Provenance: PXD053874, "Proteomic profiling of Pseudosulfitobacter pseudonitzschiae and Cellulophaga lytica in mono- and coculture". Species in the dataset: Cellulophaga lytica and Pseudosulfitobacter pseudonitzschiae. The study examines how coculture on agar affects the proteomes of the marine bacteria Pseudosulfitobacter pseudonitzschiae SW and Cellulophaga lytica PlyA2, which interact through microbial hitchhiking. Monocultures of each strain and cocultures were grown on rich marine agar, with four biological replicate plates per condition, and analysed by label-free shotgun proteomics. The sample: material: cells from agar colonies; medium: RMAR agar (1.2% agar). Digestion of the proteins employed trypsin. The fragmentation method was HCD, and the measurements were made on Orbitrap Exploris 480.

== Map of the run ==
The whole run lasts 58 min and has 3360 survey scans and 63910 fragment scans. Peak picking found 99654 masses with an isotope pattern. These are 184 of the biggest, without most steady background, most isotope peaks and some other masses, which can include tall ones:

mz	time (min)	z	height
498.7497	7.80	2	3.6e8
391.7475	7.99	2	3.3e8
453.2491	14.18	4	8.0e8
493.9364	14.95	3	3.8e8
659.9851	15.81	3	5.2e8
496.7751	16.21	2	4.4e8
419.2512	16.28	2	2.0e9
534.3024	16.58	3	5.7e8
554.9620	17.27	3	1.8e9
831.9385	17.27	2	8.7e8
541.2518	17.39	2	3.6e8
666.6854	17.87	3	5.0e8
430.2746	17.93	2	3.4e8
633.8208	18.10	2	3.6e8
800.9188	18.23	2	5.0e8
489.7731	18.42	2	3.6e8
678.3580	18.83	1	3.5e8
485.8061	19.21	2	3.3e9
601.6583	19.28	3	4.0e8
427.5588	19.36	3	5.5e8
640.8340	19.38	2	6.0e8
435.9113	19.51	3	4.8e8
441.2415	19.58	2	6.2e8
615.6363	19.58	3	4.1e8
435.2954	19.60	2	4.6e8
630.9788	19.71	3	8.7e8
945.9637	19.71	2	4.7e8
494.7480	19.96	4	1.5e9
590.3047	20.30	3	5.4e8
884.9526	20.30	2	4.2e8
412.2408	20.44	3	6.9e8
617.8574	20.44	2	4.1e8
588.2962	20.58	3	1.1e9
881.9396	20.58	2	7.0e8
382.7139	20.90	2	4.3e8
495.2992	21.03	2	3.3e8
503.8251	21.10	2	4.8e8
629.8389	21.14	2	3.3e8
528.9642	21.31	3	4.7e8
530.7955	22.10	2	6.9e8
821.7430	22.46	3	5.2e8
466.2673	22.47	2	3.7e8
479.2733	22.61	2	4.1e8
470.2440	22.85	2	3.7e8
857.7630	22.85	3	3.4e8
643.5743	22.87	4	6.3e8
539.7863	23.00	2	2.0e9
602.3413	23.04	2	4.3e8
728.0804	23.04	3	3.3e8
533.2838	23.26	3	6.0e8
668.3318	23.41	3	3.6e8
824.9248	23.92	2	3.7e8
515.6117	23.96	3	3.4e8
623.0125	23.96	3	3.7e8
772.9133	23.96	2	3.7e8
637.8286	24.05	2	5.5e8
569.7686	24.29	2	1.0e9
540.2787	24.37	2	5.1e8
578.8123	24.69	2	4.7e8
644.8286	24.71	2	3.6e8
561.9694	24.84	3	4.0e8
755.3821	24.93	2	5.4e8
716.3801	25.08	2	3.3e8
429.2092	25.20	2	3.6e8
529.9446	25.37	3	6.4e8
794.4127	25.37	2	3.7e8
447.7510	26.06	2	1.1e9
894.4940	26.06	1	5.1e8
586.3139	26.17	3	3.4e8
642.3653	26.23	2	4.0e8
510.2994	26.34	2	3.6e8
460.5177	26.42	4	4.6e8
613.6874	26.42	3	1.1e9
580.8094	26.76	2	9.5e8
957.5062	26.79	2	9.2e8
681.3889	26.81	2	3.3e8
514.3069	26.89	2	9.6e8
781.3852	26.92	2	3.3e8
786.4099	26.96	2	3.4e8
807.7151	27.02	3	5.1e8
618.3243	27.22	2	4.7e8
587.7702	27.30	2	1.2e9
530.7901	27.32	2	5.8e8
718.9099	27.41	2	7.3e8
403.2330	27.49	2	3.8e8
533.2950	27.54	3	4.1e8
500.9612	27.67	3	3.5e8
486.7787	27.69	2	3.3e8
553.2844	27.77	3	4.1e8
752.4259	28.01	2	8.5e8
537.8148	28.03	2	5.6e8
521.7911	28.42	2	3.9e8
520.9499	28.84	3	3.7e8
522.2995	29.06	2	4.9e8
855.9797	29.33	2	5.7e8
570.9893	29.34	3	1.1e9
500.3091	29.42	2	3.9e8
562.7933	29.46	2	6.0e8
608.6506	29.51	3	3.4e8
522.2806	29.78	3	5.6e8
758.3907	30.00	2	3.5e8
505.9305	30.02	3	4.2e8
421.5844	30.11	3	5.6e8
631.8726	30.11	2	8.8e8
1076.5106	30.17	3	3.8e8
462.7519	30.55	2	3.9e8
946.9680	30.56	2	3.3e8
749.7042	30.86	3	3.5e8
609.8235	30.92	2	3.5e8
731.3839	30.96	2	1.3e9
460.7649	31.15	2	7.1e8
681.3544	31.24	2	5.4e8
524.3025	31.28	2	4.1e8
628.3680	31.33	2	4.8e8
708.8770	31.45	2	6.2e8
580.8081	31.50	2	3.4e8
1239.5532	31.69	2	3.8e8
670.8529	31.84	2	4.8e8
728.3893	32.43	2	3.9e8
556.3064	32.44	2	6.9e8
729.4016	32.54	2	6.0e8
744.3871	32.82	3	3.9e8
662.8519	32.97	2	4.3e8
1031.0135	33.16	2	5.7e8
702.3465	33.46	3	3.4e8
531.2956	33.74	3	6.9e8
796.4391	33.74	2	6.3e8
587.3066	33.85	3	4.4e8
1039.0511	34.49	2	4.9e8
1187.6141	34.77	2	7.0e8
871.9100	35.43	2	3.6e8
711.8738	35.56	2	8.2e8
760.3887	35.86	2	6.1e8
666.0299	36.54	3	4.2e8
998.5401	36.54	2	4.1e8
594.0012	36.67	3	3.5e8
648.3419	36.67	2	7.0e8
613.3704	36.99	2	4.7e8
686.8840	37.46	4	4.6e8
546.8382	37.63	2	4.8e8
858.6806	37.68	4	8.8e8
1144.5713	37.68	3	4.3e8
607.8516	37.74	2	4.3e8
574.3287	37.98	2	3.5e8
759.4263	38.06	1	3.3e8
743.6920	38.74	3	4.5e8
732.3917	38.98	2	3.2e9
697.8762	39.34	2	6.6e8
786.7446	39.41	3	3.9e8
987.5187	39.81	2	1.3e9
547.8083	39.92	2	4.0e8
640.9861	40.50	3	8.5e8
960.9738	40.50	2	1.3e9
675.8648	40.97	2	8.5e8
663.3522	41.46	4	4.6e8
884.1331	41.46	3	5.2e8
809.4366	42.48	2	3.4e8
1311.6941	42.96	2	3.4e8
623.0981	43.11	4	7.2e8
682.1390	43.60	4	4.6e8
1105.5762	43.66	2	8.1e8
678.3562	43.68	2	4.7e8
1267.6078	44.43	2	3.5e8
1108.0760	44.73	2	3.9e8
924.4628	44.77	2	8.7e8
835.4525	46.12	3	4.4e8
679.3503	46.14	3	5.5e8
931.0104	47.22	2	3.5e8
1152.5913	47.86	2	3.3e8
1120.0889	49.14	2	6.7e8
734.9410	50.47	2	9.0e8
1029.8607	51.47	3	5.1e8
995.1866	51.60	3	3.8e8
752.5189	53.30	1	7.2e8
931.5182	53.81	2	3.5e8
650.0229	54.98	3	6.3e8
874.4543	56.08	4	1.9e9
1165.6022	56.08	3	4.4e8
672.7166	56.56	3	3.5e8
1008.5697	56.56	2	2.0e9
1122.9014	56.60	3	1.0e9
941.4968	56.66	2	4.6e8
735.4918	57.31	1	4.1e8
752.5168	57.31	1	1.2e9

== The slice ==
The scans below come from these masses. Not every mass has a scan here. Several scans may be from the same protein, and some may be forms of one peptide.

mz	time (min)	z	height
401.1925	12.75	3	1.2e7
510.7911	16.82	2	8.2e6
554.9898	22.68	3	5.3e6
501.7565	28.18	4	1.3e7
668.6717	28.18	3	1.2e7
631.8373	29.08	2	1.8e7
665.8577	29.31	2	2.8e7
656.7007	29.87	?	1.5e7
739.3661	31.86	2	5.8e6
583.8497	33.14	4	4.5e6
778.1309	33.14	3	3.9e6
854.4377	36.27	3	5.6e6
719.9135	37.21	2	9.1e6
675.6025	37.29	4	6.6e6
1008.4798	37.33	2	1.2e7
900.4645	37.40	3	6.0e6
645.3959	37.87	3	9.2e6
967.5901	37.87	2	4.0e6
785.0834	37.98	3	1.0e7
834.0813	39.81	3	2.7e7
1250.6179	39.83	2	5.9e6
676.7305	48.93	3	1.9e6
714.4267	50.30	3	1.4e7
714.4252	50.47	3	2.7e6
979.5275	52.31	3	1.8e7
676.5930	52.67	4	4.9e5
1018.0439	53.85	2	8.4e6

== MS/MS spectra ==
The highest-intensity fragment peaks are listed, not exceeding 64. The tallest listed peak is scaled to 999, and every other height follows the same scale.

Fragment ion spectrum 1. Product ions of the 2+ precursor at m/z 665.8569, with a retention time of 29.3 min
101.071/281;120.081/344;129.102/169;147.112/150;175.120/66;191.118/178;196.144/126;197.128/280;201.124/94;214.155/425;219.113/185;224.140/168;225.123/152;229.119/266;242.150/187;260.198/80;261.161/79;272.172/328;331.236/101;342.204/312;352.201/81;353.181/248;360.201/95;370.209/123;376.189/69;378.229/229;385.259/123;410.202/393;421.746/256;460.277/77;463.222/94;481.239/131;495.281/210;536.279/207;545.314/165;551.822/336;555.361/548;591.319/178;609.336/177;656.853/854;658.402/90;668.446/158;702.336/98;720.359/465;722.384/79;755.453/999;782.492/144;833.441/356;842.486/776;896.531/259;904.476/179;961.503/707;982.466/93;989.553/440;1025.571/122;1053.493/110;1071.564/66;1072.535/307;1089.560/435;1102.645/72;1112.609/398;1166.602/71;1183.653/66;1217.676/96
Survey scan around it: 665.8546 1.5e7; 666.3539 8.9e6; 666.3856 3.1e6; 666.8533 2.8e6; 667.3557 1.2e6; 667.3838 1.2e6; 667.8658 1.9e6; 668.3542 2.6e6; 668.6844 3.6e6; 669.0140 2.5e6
Match: QLQGAIEMEALK (prob. 99%)
Source protein: ATPase, P-type (Transporting), HAD superfamily, subfamily IC (Celly_2047, F0RDV8)
Assigned peaks: 656.853: precursor-H2O^2; 961.503: y9; 720.359: y6; 1089.560: y10; 214.155: a2; 410.202: b4-NH3; 833.441: y7; 1072.535: y10-NH3; 101.071: a1; 353.181: b3-NH3; 536.279: y10-H2O^2; 242.150: b2; 904.476: y8; 591.319: y5; 129.102: y1-H2O; 224.140: b2-H2O; 225.123: b2-NH3; 147.112: y1; 481.239: b5-NH3; 370.209: b3; 1053.493: b10-H2O; 331.236: y3; 982.466: b9-H2O; 352.201: b3-H2O; 260.198: y2; 722.384: b7-H2O; 460.277: y4; 1166.602: b11-H2O; 1071.564: y10-H2O

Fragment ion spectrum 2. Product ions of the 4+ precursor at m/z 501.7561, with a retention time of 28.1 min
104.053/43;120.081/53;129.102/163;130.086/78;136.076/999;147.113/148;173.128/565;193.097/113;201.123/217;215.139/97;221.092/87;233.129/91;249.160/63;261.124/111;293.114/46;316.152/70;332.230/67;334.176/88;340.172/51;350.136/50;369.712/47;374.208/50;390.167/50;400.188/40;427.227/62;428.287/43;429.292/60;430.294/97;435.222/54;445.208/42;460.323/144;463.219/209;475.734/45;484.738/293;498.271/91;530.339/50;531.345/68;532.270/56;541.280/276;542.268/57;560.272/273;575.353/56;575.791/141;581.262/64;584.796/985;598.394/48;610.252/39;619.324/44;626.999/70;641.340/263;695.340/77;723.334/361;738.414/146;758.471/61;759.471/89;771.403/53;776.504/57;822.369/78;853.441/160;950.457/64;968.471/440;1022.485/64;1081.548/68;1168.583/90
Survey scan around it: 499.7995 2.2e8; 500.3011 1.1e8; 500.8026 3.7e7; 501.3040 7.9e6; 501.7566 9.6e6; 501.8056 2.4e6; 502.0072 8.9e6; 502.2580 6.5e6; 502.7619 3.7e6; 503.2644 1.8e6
Match: IGYEPYISLDDYDKGKK (prob. 99%)
Source protein: ATPase, P-type (Transporting), HAD superfamily, subfamily IC (Celly_2047, F0RDV8)
Assigned peaks: 136.076: Y immonium; 584.796: y10^2; 173.128: internal IS-CO; 968.471: y8; 723.334: b6; 484.738: y8^2; 541.280: y9^2; 560.272: b5; 641.340: y11^2; 201.123: internal IS; 463.219: b4; 129.102: y1-H2O; 853.441: y7; 147.113: y1; 738.414: y6; 460.323: y4; 575.791: y10-H2O^2; 193.097: internal GY-CO; 261.124: internal PY; 233.129: internal PY-CO; 1168.583: y10; 334.176: b3; 221.092: internal GY; 130.086: y1-NH3; 695.340: a6; 316.152: internal SLD; 1081.548: y9; 332.230: y3; 950.457: y8-H2O; 427.227: y7^2; 542.268: b5-H2O; 575.353: y5; 532.270: y9-H2O^2; 435.222: a4; 771.403: y13^2; 390.167: internal YEP; 374.208: internal PYI; 350.136: internal GYE; 369.712: y6^2; 293.114: internal YE; 475.734: y8-H2O^2; 445.208: b4-H2O

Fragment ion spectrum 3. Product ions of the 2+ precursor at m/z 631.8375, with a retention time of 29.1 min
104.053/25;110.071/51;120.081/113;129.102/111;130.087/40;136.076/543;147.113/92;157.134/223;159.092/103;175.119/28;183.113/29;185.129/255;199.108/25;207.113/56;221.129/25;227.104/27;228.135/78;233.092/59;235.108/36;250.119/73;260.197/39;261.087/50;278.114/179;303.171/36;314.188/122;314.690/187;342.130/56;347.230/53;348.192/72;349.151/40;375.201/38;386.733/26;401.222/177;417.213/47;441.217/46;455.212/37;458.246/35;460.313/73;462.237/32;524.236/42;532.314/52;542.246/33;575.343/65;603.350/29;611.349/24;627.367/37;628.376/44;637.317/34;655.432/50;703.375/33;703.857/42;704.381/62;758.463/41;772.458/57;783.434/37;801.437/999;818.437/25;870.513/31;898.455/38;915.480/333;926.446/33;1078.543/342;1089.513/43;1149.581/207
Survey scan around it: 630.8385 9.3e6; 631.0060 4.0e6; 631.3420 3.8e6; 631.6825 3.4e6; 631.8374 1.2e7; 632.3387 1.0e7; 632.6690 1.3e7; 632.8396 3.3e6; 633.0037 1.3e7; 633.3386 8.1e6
Match: IAYNPEDLSLK (prob. 99%)
Source protein: ATPase, P-type (Transporting), HAD superfamily, subfamily IC (Celly_2047, F0RDV8)
Assigned peaks: 801.437: y7; 136.076: Y immonium; 1078.543: y9; 915.480: y8; 185.129: b2; 157.134: a2; 1149.581: y10; 278.114: internal YN; 401.222: y7^2; 129.102: y1-H2O; 147.113: y1; 460.313: y4; 250.119: internal YN-CO; 348.192: b3; 575.343: y5; 704.381: y6; 342.130: internal PED; 207.113: internal AY-CO; 347.230: y3; 130.087: y1-NH3; 349.151: internal AYN; 260.197: y2; 898.455: y8-NH3; 455.212: internal PEDL; 235.108: internal AY; 458.246: y8^2; 542.246: internal PEDLS; 462.237: b4; 227.104: internal PE; 199.108: internal PE-CO

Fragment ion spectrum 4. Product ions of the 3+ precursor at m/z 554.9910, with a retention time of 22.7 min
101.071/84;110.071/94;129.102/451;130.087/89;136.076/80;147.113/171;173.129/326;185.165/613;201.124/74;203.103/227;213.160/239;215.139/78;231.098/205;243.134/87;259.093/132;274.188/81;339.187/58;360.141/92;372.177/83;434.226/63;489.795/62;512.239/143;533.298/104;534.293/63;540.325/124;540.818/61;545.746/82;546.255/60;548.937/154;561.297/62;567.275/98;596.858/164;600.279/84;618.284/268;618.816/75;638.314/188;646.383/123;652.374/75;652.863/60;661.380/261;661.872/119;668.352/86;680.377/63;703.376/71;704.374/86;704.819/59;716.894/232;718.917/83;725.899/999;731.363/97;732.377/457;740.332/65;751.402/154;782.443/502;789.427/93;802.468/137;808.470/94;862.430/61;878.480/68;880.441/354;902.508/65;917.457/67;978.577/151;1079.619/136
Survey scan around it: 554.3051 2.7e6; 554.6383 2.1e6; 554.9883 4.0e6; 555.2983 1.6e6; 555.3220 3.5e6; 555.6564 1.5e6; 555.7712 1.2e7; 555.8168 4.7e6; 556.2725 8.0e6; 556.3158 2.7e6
Match: VLEELTGLKNQYKK (prob. 90%)
Source protein: NUDIX hydrolase (Celly_2880, F0RBP7)
Assigned peaks: 725.899: y12^2; 185.165: a2; 782.443: y13^2; 129.102: y1-H2O; 661.380: y11^2; 213.160: b2; 716.894: y12-H2O^2; 147.113: y1; 596.858: y10^2; 978.577: y8; 1079.619: y9; 259.093: internal EE; 808.470: y6; 130.087: y1-NH3; 243.134: internal LE; 101.071: Q immonium; 372.177: internal LEE; 136.076: Y immonium; 215.139: internal LT; 652.374: y11-H2O^2; 680.377: y5; 489.795: y8^2; 652.863: y11-NH3^2
Another precursor seems to contribute: TEELASFGEK, 2+, precursor 555.77. Ions: 231.098: b2; 360.141: b3; 567.275: y5; 638.314: y6; 751.402: y7; 880.441: y8

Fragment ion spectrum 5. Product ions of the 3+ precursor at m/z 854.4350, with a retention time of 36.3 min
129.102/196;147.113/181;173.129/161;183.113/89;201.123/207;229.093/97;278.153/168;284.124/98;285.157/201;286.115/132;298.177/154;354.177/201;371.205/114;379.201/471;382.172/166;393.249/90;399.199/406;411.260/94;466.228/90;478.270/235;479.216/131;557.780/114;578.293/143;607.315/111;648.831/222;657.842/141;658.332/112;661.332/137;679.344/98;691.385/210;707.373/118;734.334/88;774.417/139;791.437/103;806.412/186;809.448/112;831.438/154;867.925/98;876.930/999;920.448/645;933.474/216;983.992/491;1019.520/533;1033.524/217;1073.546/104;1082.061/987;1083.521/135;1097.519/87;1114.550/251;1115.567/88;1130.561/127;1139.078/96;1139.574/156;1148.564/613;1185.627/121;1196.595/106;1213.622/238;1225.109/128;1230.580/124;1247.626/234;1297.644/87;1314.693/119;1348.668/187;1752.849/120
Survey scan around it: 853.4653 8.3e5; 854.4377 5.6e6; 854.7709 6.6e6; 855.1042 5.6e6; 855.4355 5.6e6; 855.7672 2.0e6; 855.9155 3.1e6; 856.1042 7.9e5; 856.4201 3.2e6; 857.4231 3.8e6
Match: no reliable match

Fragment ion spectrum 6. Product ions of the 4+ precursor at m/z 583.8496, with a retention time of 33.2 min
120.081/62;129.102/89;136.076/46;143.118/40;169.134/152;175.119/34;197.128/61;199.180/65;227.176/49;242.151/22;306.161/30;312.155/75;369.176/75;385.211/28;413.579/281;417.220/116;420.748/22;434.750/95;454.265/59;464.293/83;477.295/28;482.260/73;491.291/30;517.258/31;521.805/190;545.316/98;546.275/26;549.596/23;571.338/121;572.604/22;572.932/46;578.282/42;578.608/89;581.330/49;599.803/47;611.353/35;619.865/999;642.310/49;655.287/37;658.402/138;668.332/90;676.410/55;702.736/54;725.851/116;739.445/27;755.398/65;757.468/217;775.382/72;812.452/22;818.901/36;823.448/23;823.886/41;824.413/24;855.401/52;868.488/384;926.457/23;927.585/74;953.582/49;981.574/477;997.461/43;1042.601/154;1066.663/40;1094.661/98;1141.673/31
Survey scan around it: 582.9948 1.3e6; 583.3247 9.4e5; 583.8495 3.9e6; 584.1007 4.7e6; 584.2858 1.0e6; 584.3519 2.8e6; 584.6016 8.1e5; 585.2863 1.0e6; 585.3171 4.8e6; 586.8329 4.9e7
Match: LLIRNEELIPVDGIVLKGNAR (prob. 99%)
Source protein: ATPase, P-type (Transporting), HAD superfamily, subfamily IC (Celly_2047, F0RDV8)
Assigned peaks: 619.865: y12^2; 981.574: b8; 868.488: b7; 413.579: y12^3; 757.468: y7; 521.805: y10^2; 1042.601: y10; 169.134: internal PV-CO; 658.402: y6; 571.338: y11^2; 417.220: y4; 545.316: y5; 1094.661: b9; 434.750: b7^2; 464.293: y9^2; 312.155: internal PVD; 369.176: internal PVDG; 927.585: y9; 482.260: internal PVDGI; 199.180: a2; 197.128: internal PV; 676.410: y13^2; 702.736: y19^3; 227.176: b2; 953.582: a8; 581.330: internal PVDGIV; 1066.663: a9; 611.353: y12-NH3^2; 175.119: y1; 1141.673: y11; 491.291: b8^2; 385.211: internal VDGI; 739.445: b6

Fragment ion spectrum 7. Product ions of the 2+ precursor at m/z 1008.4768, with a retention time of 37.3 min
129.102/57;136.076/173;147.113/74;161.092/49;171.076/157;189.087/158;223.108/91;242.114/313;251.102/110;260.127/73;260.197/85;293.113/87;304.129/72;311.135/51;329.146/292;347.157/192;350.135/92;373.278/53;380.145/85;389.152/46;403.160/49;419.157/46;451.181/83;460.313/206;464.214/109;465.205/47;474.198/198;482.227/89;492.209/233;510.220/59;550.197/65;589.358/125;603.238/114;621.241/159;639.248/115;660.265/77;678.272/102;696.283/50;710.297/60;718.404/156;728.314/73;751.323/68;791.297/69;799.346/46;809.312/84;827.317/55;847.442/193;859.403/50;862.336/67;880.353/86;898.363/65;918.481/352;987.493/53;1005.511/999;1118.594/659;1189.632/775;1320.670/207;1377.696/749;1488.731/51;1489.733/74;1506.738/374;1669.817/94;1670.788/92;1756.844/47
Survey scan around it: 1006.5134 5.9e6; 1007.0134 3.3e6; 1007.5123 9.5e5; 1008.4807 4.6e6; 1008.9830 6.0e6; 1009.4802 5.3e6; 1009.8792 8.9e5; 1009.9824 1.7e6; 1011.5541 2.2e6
Match: STASYEGMALSAEEESLLK (prob. 99%)
Source protein: ATPase, P-type (Transporting), HAD superfamily, subfamily IC (Celly_2047, F0RDV8)
Assigned peaks: 1005.511: y9; 1189.632: y11; 1377.696: y13; 1118.594: y10; 1506.738: y14; 918.481: y8; 242.114: b3-H2O; 329.146: b4-H2O; 492.209: b5-H2O; 1320.670: y12; 460.313: y4; 847.442: y7; 347.157: b4; 136.076: Y immonium; 189.087: b2; 171.076: b2-H2O; 718.404: y6; 589.358: y5; 251.102: internal SY; 678.272: b7-H2O; 350.135: internal YEG; 223.108: internal SY-CO; 482.227: a5; 293.113: internal YE; 880.353: b9-H2O; 380.145: internal SYE; 260.197: y2; 809.312: b8-H2O; 451.181: internal ASYE; 1489.733: y14-H2O 13C; 147.113: y1; 260.127: b3; 898.363: b9; 510.220: b5; 129.102: y1-H2O; 987.493: y9-H2O; 373.278: y3; 1488.731: y14-H2O; 696.283: b7; 161.092: a2; 1756.844: y16; 389.152: internal EGMA

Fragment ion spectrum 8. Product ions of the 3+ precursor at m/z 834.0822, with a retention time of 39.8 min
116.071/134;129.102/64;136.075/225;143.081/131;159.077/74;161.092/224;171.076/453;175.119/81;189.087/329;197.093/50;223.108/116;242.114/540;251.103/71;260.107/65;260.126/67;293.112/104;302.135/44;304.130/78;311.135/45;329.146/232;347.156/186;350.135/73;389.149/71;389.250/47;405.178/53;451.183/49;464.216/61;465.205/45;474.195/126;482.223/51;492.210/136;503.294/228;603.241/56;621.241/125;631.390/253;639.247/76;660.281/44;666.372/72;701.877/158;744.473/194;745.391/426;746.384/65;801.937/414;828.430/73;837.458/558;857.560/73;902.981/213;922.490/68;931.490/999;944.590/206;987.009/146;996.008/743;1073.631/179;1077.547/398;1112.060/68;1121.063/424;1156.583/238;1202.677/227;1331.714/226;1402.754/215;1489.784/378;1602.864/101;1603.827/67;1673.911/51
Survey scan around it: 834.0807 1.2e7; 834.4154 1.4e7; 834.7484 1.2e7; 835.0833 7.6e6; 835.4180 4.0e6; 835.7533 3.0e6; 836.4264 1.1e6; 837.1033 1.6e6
Relative to scan 7, this peptide measures about 484.29 Da heavier. Shared peaks include that scan's b2, b3 and b4. Shifted by that mass: scan 7's y1 to 631.390 (y5 here), y2 to 744.473 (y6 here), y3 to 857.560 (y7 here), y4 to 944.590 (y8 here), y5 to 1073.631 (y9 here).
Match: STASYEGMALSAEEESLLKNTLR (prob. 99%)
Source protein: ATPase, P-type (Transporting), HAD superfamily, subfamily IC (Celly_2047, F0RDV8)
Assigned peaks: 931.490: y17^2; 996.008: y18^2; 837.458: y15^2; 242.114: b3-H2O; 171.076: b2-H2O; 745.391: y13^2; 1121.063: y20^2; 801.937: y14^2; 1077.547: y19^2; 1489.784: y13; 189.087: b2; 631.390: y5; 1156.583: y21^2; 329.146: b4-H2O; 503.294: y4; 1202.677: y10; 1331.714: y11; 136.075: Y immonium; 161.092: a2; 1402.754: y12; 902.981: y16^2; 944.590: y8; 744.473: y6; 347.156: b4; 1073.631: y9; 701.877: y12^2; 987.009: y18-H2O^2; 492.210: b5-H2O; 223.108: internal SY-CO; 293.112: internal YE; 1602.864: y14; 175.119: y1; 159.077: internal AS; 350.135: internal YEG; 857.560: y7; 666.372: y11^2; 251.103: internal SY; 389.149: internal EGMA; 922.490: y17-H2O^2; 1112.060: y20-H2O^2; 260.126: b3; 260.107: internal GMA; 1673.911: y15; 451.183: internal ASYE; 389.250: y3

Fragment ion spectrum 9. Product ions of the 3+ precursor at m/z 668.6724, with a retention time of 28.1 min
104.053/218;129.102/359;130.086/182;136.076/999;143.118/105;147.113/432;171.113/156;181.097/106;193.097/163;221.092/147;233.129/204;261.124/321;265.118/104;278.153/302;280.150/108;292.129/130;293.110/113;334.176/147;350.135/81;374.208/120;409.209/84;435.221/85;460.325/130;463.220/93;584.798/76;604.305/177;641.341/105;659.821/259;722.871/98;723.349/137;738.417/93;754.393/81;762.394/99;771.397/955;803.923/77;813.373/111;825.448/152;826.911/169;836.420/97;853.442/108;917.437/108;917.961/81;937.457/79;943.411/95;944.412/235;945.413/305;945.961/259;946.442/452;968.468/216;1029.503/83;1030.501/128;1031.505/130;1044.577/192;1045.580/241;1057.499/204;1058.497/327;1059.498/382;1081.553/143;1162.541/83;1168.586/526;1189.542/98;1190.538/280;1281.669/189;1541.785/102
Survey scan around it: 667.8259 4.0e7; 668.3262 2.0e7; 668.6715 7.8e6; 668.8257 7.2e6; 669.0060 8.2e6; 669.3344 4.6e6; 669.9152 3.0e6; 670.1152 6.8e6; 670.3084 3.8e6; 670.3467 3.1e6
The same neutral mass as scan 2, in a different charge state and at about the same time. The peaks in common include that scan's y6, y7, y8, y9, y10, y10^2, y11^2 and y13^2.
Match: IGYEPYISLDDYDKGKK (prob. 99%)
Source protein: ATPase, P-type (Transporting), HAD superfamily, subfamily IC (Celly_2047, F0RDV8)
Assigned peaks: 136.076: Y immonium; 771.397: y13^2; 1168.586: y10; 147.113: y1; 129.102: y1-H2O; 261.124: internal PY; 945.961: y16^2; 968.468: y8; 233.129: internal PY-CO; 1281.669: y11; 130.086: y1-NH3; 826.911: y14-H2O^2; 193.097: internal GY-CO; 171.113: b2; 334.176: b3; 221.092: internal GY; 1081.553: y9; 460.325: y4; 374.208: internal PYI; 853.442: y7; 641.341: y11^2; 143.118: a2; 1541.785: y13; 762.394: y13-H2O^2; 722.871: y12^2; 836.420: b7; 738.417: y6; 463.220: b4; 435.221: a4; 350.135: internal GYE; 937.457: y16-NH3^2; 584.798: y10^2

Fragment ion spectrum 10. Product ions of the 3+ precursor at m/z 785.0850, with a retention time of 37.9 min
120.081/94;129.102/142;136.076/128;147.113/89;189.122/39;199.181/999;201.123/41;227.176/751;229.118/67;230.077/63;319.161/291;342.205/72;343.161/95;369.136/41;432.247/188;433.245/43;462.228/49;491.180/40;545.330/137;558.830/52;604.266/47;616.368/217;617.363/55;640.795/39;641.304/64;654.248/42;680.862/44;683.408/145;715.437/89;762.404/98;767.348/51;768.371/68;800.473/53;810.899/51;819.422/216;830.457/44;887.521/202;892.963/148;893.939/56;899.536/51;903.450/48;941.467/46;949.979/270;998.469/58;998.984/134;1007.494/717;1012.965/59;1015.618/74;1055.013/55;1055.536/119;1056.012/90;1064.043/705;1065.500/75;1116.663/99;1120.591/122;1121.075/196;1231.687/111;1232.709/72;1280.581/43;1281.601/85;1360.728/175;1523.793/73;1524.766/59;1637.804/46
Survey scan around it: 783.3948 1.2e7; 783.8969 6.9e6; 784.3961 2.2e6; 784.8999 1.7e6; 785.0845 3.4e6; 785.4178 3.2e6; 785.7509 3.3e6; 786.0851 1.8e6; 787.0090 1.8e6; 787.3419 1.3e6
Match: unidentified

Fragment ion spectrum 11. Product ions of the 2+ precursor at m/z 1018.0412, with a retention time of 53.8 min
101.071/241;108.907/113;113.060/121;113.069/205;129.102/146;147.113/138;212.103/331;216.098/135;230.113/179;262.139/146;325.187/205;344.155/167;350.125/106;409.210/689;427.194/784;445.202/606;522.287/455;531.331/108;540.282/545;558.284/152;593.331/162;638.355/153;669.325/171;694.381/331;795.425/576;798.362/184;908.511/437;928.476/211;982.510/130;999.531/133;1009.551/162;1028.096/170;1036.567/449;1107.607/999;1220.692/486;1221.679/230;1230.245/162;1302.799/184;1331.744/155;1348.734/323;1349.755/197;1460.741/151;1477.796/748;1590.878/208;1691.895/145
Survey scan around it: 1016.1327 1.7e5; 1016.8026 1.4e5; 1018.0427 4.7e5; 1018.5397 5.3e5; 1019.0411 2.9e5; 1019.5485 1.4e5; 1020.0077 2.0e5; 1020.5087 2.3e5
Match: NTQTIEQLAQLTTAIFDK (prob. 99%)
Source protein: ATPase, P-type (Transporting), HAD superfamily, subfamily IC (Celly_2047, F0RDV8)
Assigned peaks: 1107.607: y10; 427.194: b4-H2O; 1477.796: y13; 409.210: y3; 445.202: b4; 795.425: y7; 540.282: b5-H2O; 1220.692: y11; 522.287: y4; 1036.567: y9; 908.511: y8; 212.103: internal TQ-H2O; 694.381: y6; 1348.734: y12; 101.071: Q immonium; 928.476: b8; 1590.878: y14; 798.362: b7-NH3; 230.113: internal TQ; 669.325: b6-H2O; 344.155: b3; 593.331: y5; 1331.744: y12-NH3; 558.284: b5; 1460.741: y13-NH3; 129.102: y1-H2O; 262.139: y2; 1691.895: y15; 147.113: y1; 216.098: b2

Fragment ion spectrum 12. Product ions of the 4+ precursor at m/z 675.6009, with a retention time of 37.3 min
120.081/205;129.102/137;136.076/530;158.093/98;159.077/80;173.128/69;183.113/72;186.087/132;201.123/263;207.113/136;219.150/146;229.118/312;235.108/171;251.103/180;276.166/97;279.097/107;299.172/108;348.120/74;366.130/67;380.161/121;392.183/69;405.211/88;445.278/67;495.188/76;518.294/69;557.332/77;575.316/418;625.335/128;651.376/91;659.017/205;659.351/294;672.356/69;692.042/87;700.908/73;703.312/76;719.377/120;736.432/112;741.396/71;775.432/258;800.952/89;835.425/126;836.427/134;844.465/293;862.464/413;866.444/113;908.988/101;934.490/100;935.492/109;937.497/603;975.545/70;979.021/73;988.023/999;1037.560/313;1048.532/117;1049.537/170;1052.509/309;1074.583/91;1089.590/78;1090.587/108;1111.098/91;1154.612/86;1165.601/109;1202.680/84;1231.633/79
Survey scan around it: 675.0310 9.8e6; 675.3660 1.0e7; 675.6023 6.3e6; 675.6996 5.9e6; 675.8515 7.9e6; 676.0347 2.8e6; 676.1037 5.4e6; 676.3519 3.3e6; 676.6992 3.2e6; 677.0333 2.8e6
Match: IDYSFVTGESEAVVKESGDKILAGGK (prob. 99%)
Source protein: ATPase, P-type (Transporting), HAD superfamily, subfamily IC (Celly_2047, F0RDV8)
Assigned peaks: 988.023: y20^2; 937.497: y19^2; 136.076: Y immonium; 1037.560: y21^2; 229.118: b2; 659.351: y20^3 13C; 844.465: y17^2; 201.123: a2; 120.081: F immonium; 659.017: y20^3; 251.103: internal YS; 235.108: internal SF; 129.102: y1-H2O; 207.113: internal SF-CO; 186.087: internal AGG; 625.335: y19^3; 736.432: y15^2; 299.172: internal LAGG; 279.097: internal DY; 908.988: y18^2; 1074.583: y11; 651.376: y13^2; 1111.098: y22^2; 800.952: y16^2; 692.042: y21^3; 1154.612: y23^2; 1202.680: y12; 159.077: internal TG; 348.120: internal DYS-H2O; 979.021: y20-H2O^2; 700.908: y14^2; 392.183: b3; 445.278: y5; 366.130: internal DYS
Another precursor seems to contribute: TKDLVDYVNLSVTGIETR, 3+, precursor 675.03. Ions: 276.166: y2; 405.211: y3; 518.294: y4; 557.332: b5; 575.316: y5; 672.356: b6; 775.432: y7; 835.425: b7; 862.464: y8; 934.490: b8; 975.545: y9; 1048.532: b9; 1089.590: y10

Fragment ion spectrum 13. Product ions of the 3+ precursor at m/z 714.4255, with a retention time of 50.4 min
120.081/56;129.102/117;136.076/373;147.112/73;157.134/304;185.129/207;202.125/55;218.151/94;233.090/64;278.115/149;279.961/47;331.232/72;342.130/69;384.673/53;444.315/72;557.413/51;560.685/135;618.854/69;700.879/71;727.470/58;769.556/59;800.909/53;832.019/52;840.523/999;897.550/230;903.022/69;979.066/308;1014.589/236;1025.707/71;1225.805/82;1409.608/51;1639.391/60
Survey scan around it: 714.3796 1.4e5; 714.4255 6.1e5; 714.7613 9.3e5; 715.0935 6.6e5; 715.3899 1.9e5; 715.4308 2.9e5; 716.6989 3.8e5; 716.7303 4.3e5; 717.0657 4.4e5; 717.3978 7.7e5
Relative to scan 3, this peptide measures about 878.59 Da heavier. The peaks in common include scan 3's b2 and y1. Moved by the same mass, divided by the ion's charge: scan 3's y3 to 1225.805 (y11 here), y7^2 to 840.523 (y15^2 here), y8^2 to 897.550 (y16^2 here).
Match: IAYNPEDLSLKQLVILLAK (prob. 99%)
Source protein: ATPase, P-type (Transporting), HAD superfamily, subfamily IC (Celly_2047, F0RDV8)
Assigned peaks: 840.523: y15^2; 136.076: Y immonium; 979.066: y17^2; 157.134: a2; 1014.589: y18^2; 897.550: y16^2; 185.129: b2; 278.115: internal YN; 129.102: y1-H2O; 218.151: y2; 1225.805: y11; 147.112: y1; 331.232: y3; 444.315: y4; 1025.707: y9; 342.130: internal PED; 769.556: y7; 727.470: y13^2; 832.019: y15-NH3^2; 557.413: y5

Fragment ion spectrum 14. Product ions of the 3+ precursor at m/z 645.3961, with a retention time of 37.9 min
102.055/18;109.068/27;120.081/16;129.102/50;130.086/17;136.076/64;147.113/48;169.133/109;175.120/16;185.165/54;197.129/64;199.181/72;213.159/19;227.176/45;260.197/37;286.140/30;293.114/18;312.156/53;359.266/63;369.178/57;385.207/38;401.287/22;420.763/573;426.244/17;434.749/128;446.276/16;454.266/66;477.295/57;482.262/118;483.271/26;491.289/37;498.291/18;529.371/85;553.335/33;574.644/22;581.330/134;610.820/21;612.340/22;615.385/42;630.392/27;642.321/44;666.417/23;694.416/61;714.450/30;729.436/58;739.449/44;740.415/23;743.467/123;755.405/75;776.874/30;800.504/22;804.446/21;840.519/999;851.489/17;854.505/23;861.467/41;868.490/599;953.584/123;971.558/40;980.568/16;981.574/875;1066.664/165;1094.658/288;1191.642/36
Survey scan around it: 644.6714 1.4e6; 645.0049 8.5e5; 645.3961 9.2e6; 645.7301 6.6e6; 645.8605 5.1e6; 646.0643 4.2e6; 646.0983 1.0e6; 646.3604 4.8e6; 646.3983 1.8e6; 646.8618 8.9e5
Against scan 6, this peptide measures about 398.20 Da lighter. The peaks in common include that scan's b2, b6, b7, b7^2, b8, b8^2 and b9. Moved by the same mass: that scan's y5 to 147.113 (y1 here), y6 to 260.197 (y2 here), y7 to 359.266 (y3 here), y9 to 529.371 (y5 here), y11 to 743.467 (y7 here).
Match: LLIRNEELIPVDGIVLK (prob. 99%)
Source protein: ATPase, P-type (Transporting), HAD superfamily, subfamily IC (Celly_2047, F0RDV8)
Assigned peaks: 840.519: y8; 981.574: b8; 868.490: b7; 420.763: y8^2; 1094.658: b9; 1066.664: a9; 581.330: internal PVDGIV; 434.749: b7^2; 953.584: a8; 743.467: y7; 482.262: internal PVDGI; 169.133: internal PV-CO; 529.371: y5; 199.181: a2; 197.129: internal PV; 359.266: y3; 369.178: internal PVDG; 185.165: internal IV-CO; 312.156: internal PVD; 129.102: y1-H2O; 147.113: y1; 227.176: b2; 739.449: b6; 385.207: internal VDGI; 260.197: y2; 491.289: b8^2; 286.140: internal DGI; 854.505: y15^2; 213.159: internal IV; 102.055: E immonium; 130.086: y1-NH3

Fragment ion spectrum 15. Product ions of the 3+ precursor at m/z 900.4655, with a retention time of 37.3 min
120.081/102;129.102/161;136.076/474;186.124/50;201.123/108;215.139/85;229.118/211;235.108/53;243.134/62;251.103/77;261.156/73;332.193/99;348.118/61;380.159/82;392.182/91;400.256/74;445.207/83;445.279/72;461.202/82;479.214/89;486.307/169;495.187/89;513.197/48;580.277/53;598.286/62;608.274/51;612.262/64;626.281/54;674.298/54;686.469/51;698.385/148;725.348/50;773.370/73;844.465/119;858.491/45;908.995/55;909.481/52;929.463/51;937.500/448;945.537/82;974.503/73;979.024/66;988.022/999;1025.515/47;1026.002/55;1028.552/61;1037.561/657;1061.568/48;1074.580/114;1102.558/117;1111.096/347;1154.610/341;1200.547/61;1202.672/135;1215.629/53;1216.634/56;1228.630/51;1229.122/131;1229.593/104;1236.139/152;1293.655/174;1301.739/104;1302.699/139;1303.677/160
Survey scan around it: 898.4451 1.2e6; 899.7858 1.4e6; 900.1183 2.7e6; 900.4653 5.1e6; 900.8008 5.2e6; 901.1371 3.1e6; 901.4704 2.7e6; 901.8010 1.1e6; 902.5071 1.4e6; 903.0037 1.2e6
The same neutral mass as scan 12, at another charge and at about the same time. Recurring here: scan 12's y12, y17^2, y18^2, y19^2, y20^2, y21^2, y22^2 and y23^2.
Match: IDYSFVTGESEAVVKESGDKILAGGK (prob. 99%)
Source protein: ATPase, P-type (Transporting), HAD superfamily, subfamily IC (Celly_2047, F0RDV8)
Assigned peaks: 988.022: y20^2; 1037.561: y21^2; 136.076: Y immonium; 937.500: y19^2; 1111.096: y22^2; 1154.610: y23^2; 229.118: b2; 1293.655: y25^2; 129.102: y1-H2O; 1236.139: y24^2; 1202.672: y12; 844.465: y17^2; 1074.580: y11; 201.123: a2; 1301.739: y13; 120.081: F immonium; 332.193: y4; 392.182: b3; 479.214: b4; 945.537: y10; 461.202: b4-H2O; 251.103: internal YS; 261.156: y3; 445.279: y5; 979.024: y20-H2O^2; 598.286: a5; 1028.552: y21-H2O^2; 908.995: y18^2; 626.281: b5; 235.108: internal SF; 608.274: b5-H2O; 186.124: y2-H2O; 725.348: b6; 513.197: internal DYSF

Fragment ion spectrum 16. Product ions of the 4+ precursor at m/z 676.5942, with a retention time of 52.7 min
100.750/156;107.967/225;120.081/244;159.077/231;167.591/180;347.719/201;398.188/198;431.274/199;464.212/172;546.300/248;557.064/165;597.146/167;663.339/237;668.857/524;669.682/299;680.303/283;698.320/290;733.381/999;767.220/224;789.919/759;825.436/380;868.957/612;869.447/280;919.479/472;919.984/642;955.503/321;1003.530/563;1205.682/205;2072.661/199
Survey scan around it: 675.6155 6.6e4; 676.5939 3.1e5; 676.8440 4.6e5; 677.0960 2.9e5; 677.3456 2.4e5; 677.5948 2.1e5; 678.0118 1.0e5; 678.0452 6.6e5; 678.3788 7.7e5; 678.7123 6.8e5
Match: TGSAFYAPATSAIEMAEAFLKDQKR (prob. 99%)
Source protein: Malate dehydrogenase (mdh, A0A9Q2NZN8, Pseudosulfitobacter pseudonitzschiae)
Assigned peaks: 733.381: y12^2; 789.919: y13^2; 919.984: y16^2 13C; 868.957: y15^2; 1003.530: y18^2; 668.857: y11^2; 919.479: y16^2; 825.436: y14^2; 698.320: b7; 680.303: b7-H2O; 546.300: y4; 120.081: F immonium; 159.077: b2; 1205.682: y10; 431.274: y3; 464.212: b5

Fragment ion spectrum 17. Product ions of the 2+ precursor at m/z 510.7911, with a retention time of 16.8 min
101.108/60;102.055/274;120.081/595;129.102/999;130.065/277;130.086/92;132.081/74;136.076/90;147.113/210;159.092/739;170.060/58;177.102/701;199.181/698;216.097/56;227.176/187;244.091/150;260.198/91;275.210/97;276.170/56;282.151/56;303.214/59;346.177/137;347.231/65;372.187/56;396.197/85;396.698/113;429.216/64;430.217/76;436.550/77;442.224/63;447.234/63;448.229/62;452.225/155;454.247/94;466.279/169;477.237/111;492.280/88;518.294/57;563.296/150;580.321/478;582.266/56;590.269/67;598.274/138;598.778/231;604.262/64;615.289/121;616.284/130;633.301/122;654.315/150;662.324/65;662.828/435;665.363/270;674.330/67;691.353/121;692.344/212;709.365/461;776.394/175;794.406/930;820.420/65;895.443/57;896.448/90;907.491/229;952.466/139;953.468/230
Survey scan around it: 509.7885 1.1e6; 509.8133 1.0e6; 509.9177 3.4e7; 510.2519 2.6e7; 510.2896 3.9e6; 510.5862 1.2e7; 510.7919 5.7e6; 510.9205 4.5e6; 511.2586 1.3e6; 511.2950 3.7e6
Match: LIEFNEKK (prob. 95%)
Source protein: ATPase, P-type (Transporting), HAD superfamily, subfamily IC (Celly_2047, F0RDV8)
Assigned peaks: 129.102: y1-H2O; 794.406: y6; 199.181: a2; 120.081: F immonium; 102.055: E immonium; 665.363: y5; 907.491: y7; 147.113: y1; 227.176: b2; 776.394: y6-H2O; 275.210: y2; 454.247: y7^2; 130.086: y1-NH3; 101.108: K immonium; 518.294: y4; 372.187: internal NEK
Another precursor seems to contribute: GFKNEGWENYRK, 3+, precursor 509.92. Ions: 303.214: y2; 447.234: b4; 466.279: y3; 580.321: y4; 633.301: b6; 709.365: y5; 895.443: y6; 952.466: y7

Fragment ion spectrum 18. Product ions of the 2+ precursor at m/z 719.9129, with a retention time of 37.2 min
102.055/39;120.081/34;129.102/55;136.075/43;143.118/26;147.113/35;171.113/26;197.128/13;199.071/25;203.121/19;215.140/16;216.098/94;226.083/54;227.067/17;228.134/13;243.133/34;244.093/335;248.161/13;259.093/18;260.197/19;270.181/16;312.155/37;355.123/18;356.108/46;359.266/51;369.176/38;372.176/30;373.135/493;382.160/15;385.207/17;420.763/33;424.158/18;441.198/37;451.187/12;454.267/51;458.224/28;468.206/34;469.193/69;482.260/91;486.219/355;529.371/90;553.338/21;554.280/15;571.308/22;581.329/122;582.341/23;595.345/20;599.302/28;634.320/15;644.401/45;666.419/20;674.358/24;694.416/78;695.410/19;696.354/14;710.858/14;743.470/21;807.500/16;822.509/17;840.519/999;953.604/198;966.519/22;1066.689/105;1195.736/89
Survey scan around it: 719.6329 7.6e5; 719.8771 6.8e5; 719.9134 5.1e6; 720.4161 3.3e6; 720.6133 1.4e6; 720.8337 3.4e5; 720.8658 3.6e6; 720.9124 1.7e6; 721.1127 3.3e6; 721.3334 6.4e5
Relative to scan 14, the neutral mass is about 495.36 Da lighter. Shared peaks include scan 14's y1, y2, y3, y5, y7, y8 and y8^2. Moved by the same mass: scan 14's b6 to 244.093 (b2 here), b7 to 373.135 (b3 here), b8 to 486.219 (b4 here), b9 to 599.302 (b5 here).
Match: NEELIPVDGIVLK (prob. 99%)
Source protein: ATPase, P-type (Transporting), HAD superfamily, subfamily IC (Celly_2047, F0RDV8)
Assigned peaks: 840.519: y8; 373.135: b3; 486.219: b4; 244.093: b2; 953.604: y9; 581.329: internal PVDGIV; 1066.689: y10; 216.098: a2; 482.260: internal PVDGI; 529.371: y5; 1195.736: y11; 469.193: b4-NH3; 129.102: y1-H2O; 226.083: b2-H2O; 359.266: y3; 356.108: b3-NH3; 644.401: y6; 102.055: E immonium; 369.176: internal PVDG; 312.155: internal PVD; 147.113: y1; 243.133: internal EL; 468.206: b4-H2O; 420.763: y8^2; 372.176: internal EEL; 599.302: b5; 458.224: a4; 143.118: internal GI-CO; 171.113: internal GI; 571.308: a5; 743.470: y7; 260.197: y2; 259.093: internal EE; 355.123: b3-H2O; 227.067: b2-NH3; 385.207: internal VDGI; 822.509: y8-H2O; 215.140: internal EL-CO; 270.181: internal GIV; 696.354: b6; 197.128: internal PV

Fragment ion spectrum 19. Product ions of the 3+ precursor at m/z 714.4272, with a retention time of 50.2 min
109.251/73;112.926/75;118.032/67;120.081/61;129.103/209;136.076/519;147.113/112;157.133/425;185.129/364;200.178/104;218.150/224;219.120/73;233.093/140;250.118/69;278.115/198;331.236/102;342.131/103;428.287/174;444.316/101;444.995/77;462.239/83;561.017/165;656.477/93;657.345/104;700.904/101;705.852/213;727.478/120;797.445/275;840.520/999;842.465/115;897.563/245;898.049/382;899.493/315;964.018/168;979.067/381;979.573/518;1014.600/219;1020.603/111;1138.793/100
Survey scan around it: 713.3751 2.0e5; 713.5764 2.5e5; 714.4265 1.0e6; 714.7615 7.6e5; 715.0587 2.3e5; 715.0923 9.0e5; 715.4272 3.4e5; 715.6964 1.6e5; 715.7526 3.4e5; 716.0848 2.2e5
Same precursor as scan 13 and at about the same time. Shared peaks include scan 13's y1, y2, y3, y4, y13^2, y15^2, y17^2 and y18^2.
Match: IAYNPEDLSLKQLVILLAK (prob. 99%)
Source protein: ATPase, P-type (Transporting), HAD superfamily, subfamily IC (Celly_2047, F0RDV8)
Assigned peaks: 840.520: y15^2; 136.076: Y immonium; 979.573: y17^2 13C; 157.133: a2; 979.067: y17^2; 185.129: b2; 218.150: y2; 1014.600: y18^2; 129.103: y1-H2O; 278.115: internal YN; 727.478: y13^2; 147.113: y1; 342.131: internal PED; 331.236: y3; 444.316: y4; 1138.793: y10; 656.477: y6; 462.239: b4; 250.118: internal YN-CO

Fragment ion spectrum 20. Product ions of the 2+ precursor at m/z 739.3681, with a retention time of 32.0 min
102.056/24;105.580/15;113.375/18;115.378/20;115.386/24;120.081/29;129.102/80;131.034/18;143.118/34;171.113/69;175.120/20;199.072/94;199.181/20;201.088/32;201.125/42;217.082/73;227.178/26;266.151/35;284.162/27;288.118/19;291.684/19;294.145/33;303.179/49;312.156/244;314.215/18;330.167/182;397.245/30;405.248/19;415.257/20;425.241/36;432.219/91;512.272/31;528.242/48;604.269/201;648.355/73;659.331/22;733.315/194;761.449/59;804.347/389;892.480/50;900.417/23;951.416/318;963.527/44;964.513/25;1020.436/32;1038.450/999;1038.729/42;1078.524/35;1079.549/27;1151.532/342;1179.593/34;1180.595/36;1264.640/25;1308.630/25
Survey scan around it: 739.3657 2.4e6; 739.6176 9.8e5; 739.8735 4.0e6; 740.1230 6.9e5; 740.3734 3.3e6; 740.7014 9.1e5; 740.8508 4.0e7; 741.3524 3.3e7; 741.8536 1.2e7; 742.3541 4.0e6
Match: unidentified

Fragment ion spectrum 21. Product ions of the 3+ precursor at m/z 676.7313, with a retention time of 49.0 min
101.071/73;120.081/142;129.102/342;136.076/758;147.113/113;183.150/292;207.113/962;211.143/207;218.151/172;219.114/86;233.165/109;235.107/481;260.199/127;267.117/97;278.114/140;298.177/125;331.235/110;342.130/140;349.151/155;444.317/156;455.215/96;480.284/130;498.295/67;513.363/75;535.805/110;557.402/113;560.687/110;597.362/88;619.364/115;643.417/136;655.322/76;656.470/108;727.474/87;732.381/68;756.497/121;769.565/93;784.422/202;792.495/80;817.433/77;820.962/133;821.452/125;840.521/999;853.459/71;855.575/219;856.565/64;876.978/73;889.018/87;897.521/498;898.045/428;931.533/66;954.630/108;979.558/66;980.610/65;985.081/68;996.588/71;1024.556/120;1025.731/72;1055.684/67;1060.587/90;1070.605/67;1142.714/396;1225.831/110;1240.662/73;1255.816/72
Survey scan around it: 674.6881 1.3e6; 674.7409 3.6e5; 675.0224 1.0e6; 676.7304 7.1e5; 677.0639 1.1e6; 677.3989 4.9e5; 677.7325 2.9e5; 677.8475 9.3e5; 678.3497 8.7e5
Compared with scan 13, the neutral mass is about 113.08 Da lighter. The peaks in common include that scan's y2, y3, y4, y5, y7, y11, y13^2 and y15^2.
Match: AYNPEDLSLKQLVILLAK (prob. 99%)
Source protein: ATPase, P-type (Transporting), HAD superfamily, subfamily IC (Celly_2047, F0RDV8)
Assigned peaks: 840.521: y15^2; 207.113: a2; 136.076: Y immonium; 897.521: b16-NH3^2; 235.107: b2; 129.102: y1-H2O; 784.422: b14-NH3^2; 218.151: y2; 444.317: y4; 349.151: b3; 278.114: internal YN; 342.130: internal PED; 557.402: y5; 147.113: y1; 560.687: y15^3; 331.235: y3; 1225.831: y11; 656.470: y6; 455.215: internal PEDL; 769.565: y7; 889.018: y16-NH3^2; 727.474: y13^2; 513.363: y9^2; 101.071: Q immonium

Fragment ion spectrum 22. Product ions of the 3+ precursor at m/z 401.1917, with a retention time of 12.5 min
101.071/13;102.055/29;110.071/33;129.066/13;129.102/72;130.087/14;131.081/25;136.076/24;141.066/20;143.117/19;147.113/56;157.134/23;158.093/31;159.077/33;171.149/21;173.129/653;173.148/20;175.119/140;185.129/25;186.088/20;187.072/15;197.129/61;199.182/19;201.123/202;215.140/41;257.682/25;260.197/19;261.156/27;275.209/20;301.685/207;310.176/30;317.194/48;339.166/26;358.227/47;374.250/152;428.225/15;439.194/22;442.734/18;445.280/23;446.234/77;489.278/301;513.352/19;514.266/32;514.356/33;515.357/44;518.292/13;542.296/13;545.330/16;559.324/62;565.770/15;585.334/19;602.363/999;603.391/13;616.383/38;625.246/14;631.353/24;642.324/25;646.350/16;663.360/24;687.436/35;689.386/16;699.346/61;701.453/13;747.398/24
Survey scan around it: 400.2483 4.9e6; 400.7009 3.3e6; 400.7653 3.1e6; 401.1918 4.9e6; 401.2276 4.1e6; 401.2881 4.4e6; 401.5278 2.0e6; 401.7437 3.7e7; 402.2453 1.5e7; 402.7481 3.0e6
Match: unidentified

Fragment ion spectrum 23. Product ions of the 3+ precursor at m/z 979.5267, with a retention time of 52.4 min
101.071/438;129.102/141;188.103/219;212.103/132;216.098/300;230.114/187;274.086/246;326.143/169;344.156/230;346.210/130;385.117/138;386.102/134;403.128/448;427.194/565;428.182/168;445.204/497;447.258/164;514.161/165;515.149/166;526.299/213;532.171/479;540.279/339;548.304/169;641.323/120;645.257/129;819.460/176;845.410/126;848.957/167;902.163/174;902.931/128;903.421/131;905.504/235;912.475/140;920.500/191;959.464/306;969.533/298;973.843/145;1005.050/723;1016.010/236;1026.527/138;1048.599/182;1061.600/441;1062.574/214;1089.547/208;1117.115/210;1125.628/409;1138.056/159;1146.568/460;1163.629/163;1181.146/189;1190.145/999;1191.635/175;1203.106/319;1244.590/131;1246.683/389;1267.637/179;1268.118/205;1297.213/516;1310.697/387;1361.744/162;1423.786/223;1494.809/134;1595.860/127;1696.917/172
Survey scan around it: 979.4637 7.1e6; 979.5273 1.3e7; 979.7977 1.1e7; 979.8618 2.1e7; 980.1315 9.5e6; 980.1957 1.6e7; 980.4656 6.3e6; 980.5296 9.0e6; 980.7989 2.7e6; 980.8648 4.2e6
Against scan 11, the neutral mass is about 901.49 Da heavier. Shared peaks include scan 11's b2, b3 and b4. Moved by the same mass: that scan's y1 to 1048.599 (y10 here), y2 to 1163.629 (y11 here), y3 to 1310.697 (y12 here), y4 to 1423.786 (y13 here), y5 to 1494.809 (y14 here).
Match: NTQTIEQLAQLTTAIFDKTGTLTTAQK (prob. 99%)
Source protein: ATPase, P-type (Transporting), HAD superfamily, subfamily IC (Celly_2047, F0RDV8)
Assigned peaks: 1190.145: y22^2; 1005.050: y19^2; 427.194: b4-H2O; 1297.213: y24^2; 445.204: b4; 1061.600: y20^2; 101.071: Q immonium; 1125.628: y21^2; 1246.683: y23^2; 1310.697: y12; 540.279: b5-H2O; 216.098: b2; 969.533: y18^2; 905.504: y17^2; 344.156: b3; 1423.786: y13; 188.103: a2; 1117.115: y21-NH3^2; 920.500: y9; 1181.146: y22-H2O^2; 230.114: internal TQ; 1048.599: y10; 819.460: y8; 1696.917: y16; 326.143: b3-H2O; 548.304: y5; 428.182: b4-NH3; 848.957: y16^2; 447.258: y4; 1163.629: y11; 973.843: precursor-NH3^3; 129.102: y1-H2O; 1494.809: y14; 212.103: internal TQ-H2O; 346.210: y3; 1595.860: y15

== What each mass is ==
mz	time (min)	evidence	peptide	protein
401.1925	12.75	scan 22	no label	-
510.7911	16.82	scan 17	LIEFNEKK	ATPase, P-type (Transporting), HAD superfamily, subfamily IC (F0RDV8)
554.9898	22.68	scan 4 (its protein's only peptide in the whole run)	VLEELTGLKNQYKK	NUDIX hydrolase (F0RBP7) (rests on one peptide)
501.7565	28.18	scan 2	IGYEPYISLDDYDKGKK	ATPase, P-type (Transporting), HAD superfamily, subfamily IC (F0RDV8)
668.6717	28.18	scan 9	IGYEPYISLDDYDKGKK	ATPase, P-type (Transporting), HAD superfamily, subfamily IC (F0RDV8)
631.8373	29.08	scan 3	IAYNPEDLSLK	ATPase, P-type (Transporting), HAD superfamily, subfamily IC (F0RDV8)
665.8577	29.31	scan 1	QLQGAIEMEALK	ATPase, P-type (Transporting), HAD superfamily, subfamily IC (F0RDV8)
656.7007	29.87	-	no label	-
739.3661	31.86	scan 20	no label	-
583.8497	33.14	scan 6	LLIRNEELIPVDGIVLKGNAR	ATPase, P-type (Transporting), HAD superfamily, subfamily IC (F0RDV8)
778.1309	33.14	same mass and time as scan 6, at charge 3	LLIRNEELIPVDGIVLKGNAR	ATPase, P-type (Transporting), HAD superfamily, subfamily IC (F0RDV8)
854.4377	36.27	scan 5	no label	-
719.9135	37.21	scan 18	NEELIPVDGIVLK	ATPase, P-type (Transporting), HAD superfamily, subfamily IC (F0RDV8)
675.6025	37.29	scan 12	IDYSFVTGESEAVVKESGDKILAGGK	ATPase, P-type (Transporting), HAD superfamily, subfamily IC (F0RDV8)
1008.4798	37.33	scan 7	STASYEGMALSAEEESLLK	ATPase, P-type (Transporting), HAD superfamily, subfamily IC (F0RDV8)
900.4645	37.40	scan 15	IDYSFVTGESEAVVKESGDKILAGGK	ATPase, P-type (Transporting), HAD superfamily, subfamily IC (F0RDV8)
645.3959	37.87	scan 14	LLIRNEELIPVDGIVLK	ATPase, P-type (Transporting), HAD superfamily, subfamily IC (F0RDV8)
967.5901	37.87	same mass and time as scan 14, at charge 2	LLIRNEELIPVDGIVLK	ATPase, P-type (Transporting), HAD superfamily, subfamily IC (F0RDV8)
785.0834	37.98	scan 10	no label	-
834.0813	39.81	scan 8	STASYEGMALSAEEESLLKNTLR	ATPase, P-type (Transporting), HAD superfamily, subfamily IC (F0RDV8)
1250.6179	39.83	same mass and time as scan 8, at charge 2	STASYEGMALSAEEESLLKNTLR	ATPase, P-type (Transporting), HAD superfamily, subfamily IC (F0RDV8)
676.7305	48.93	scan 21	AYNPEDLSLKQLVILLAK	ATPase, P-type (Transporting), HAD superfamily, subfamily IC (F0RDV8)
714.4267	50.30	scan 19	IAYNPEDLSLKQLVILLAK	ATPase, P-type (Transporting), HAD superfamily, subfamily IC (F0RDV8)
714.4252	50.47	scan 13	IAYNPEDLSLKQLVILLAK	ATPase, P-type (Transporting), HAD superfamily, subfamily IC (F0RDV8)
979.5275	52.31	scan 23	NTQTIEQLAQLTTAIFDKTGTLTTAQK	ATPase, P-type (Transporting), HAD superfamily, subfamily IC (F0RDV8)
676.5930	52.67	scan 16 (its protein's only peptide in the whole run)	TGSAFYAPATSAIEMAEAFLKDQKR	mdh (rests on one peptide)
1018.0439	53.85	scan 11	NTQTIEQLAQLTTAIFDK	ATPase, P-type (Transporting), HAD superfamily, subfamily IC (F0RDV8)

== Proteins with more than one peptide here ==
- Scans 1, 2, 3, 6, 7, 8, 9, 11, 12, 13, 14, 15, 17, 18, 19, 21 and 23: 14 peptides of ATPase, P-type (Transporting), HAD superfamily, subfamily IC (Celly_2047, F0RDV8). These scans cover residues 75-82, 126-161, 327-385 and 483-532 of its 791 residues.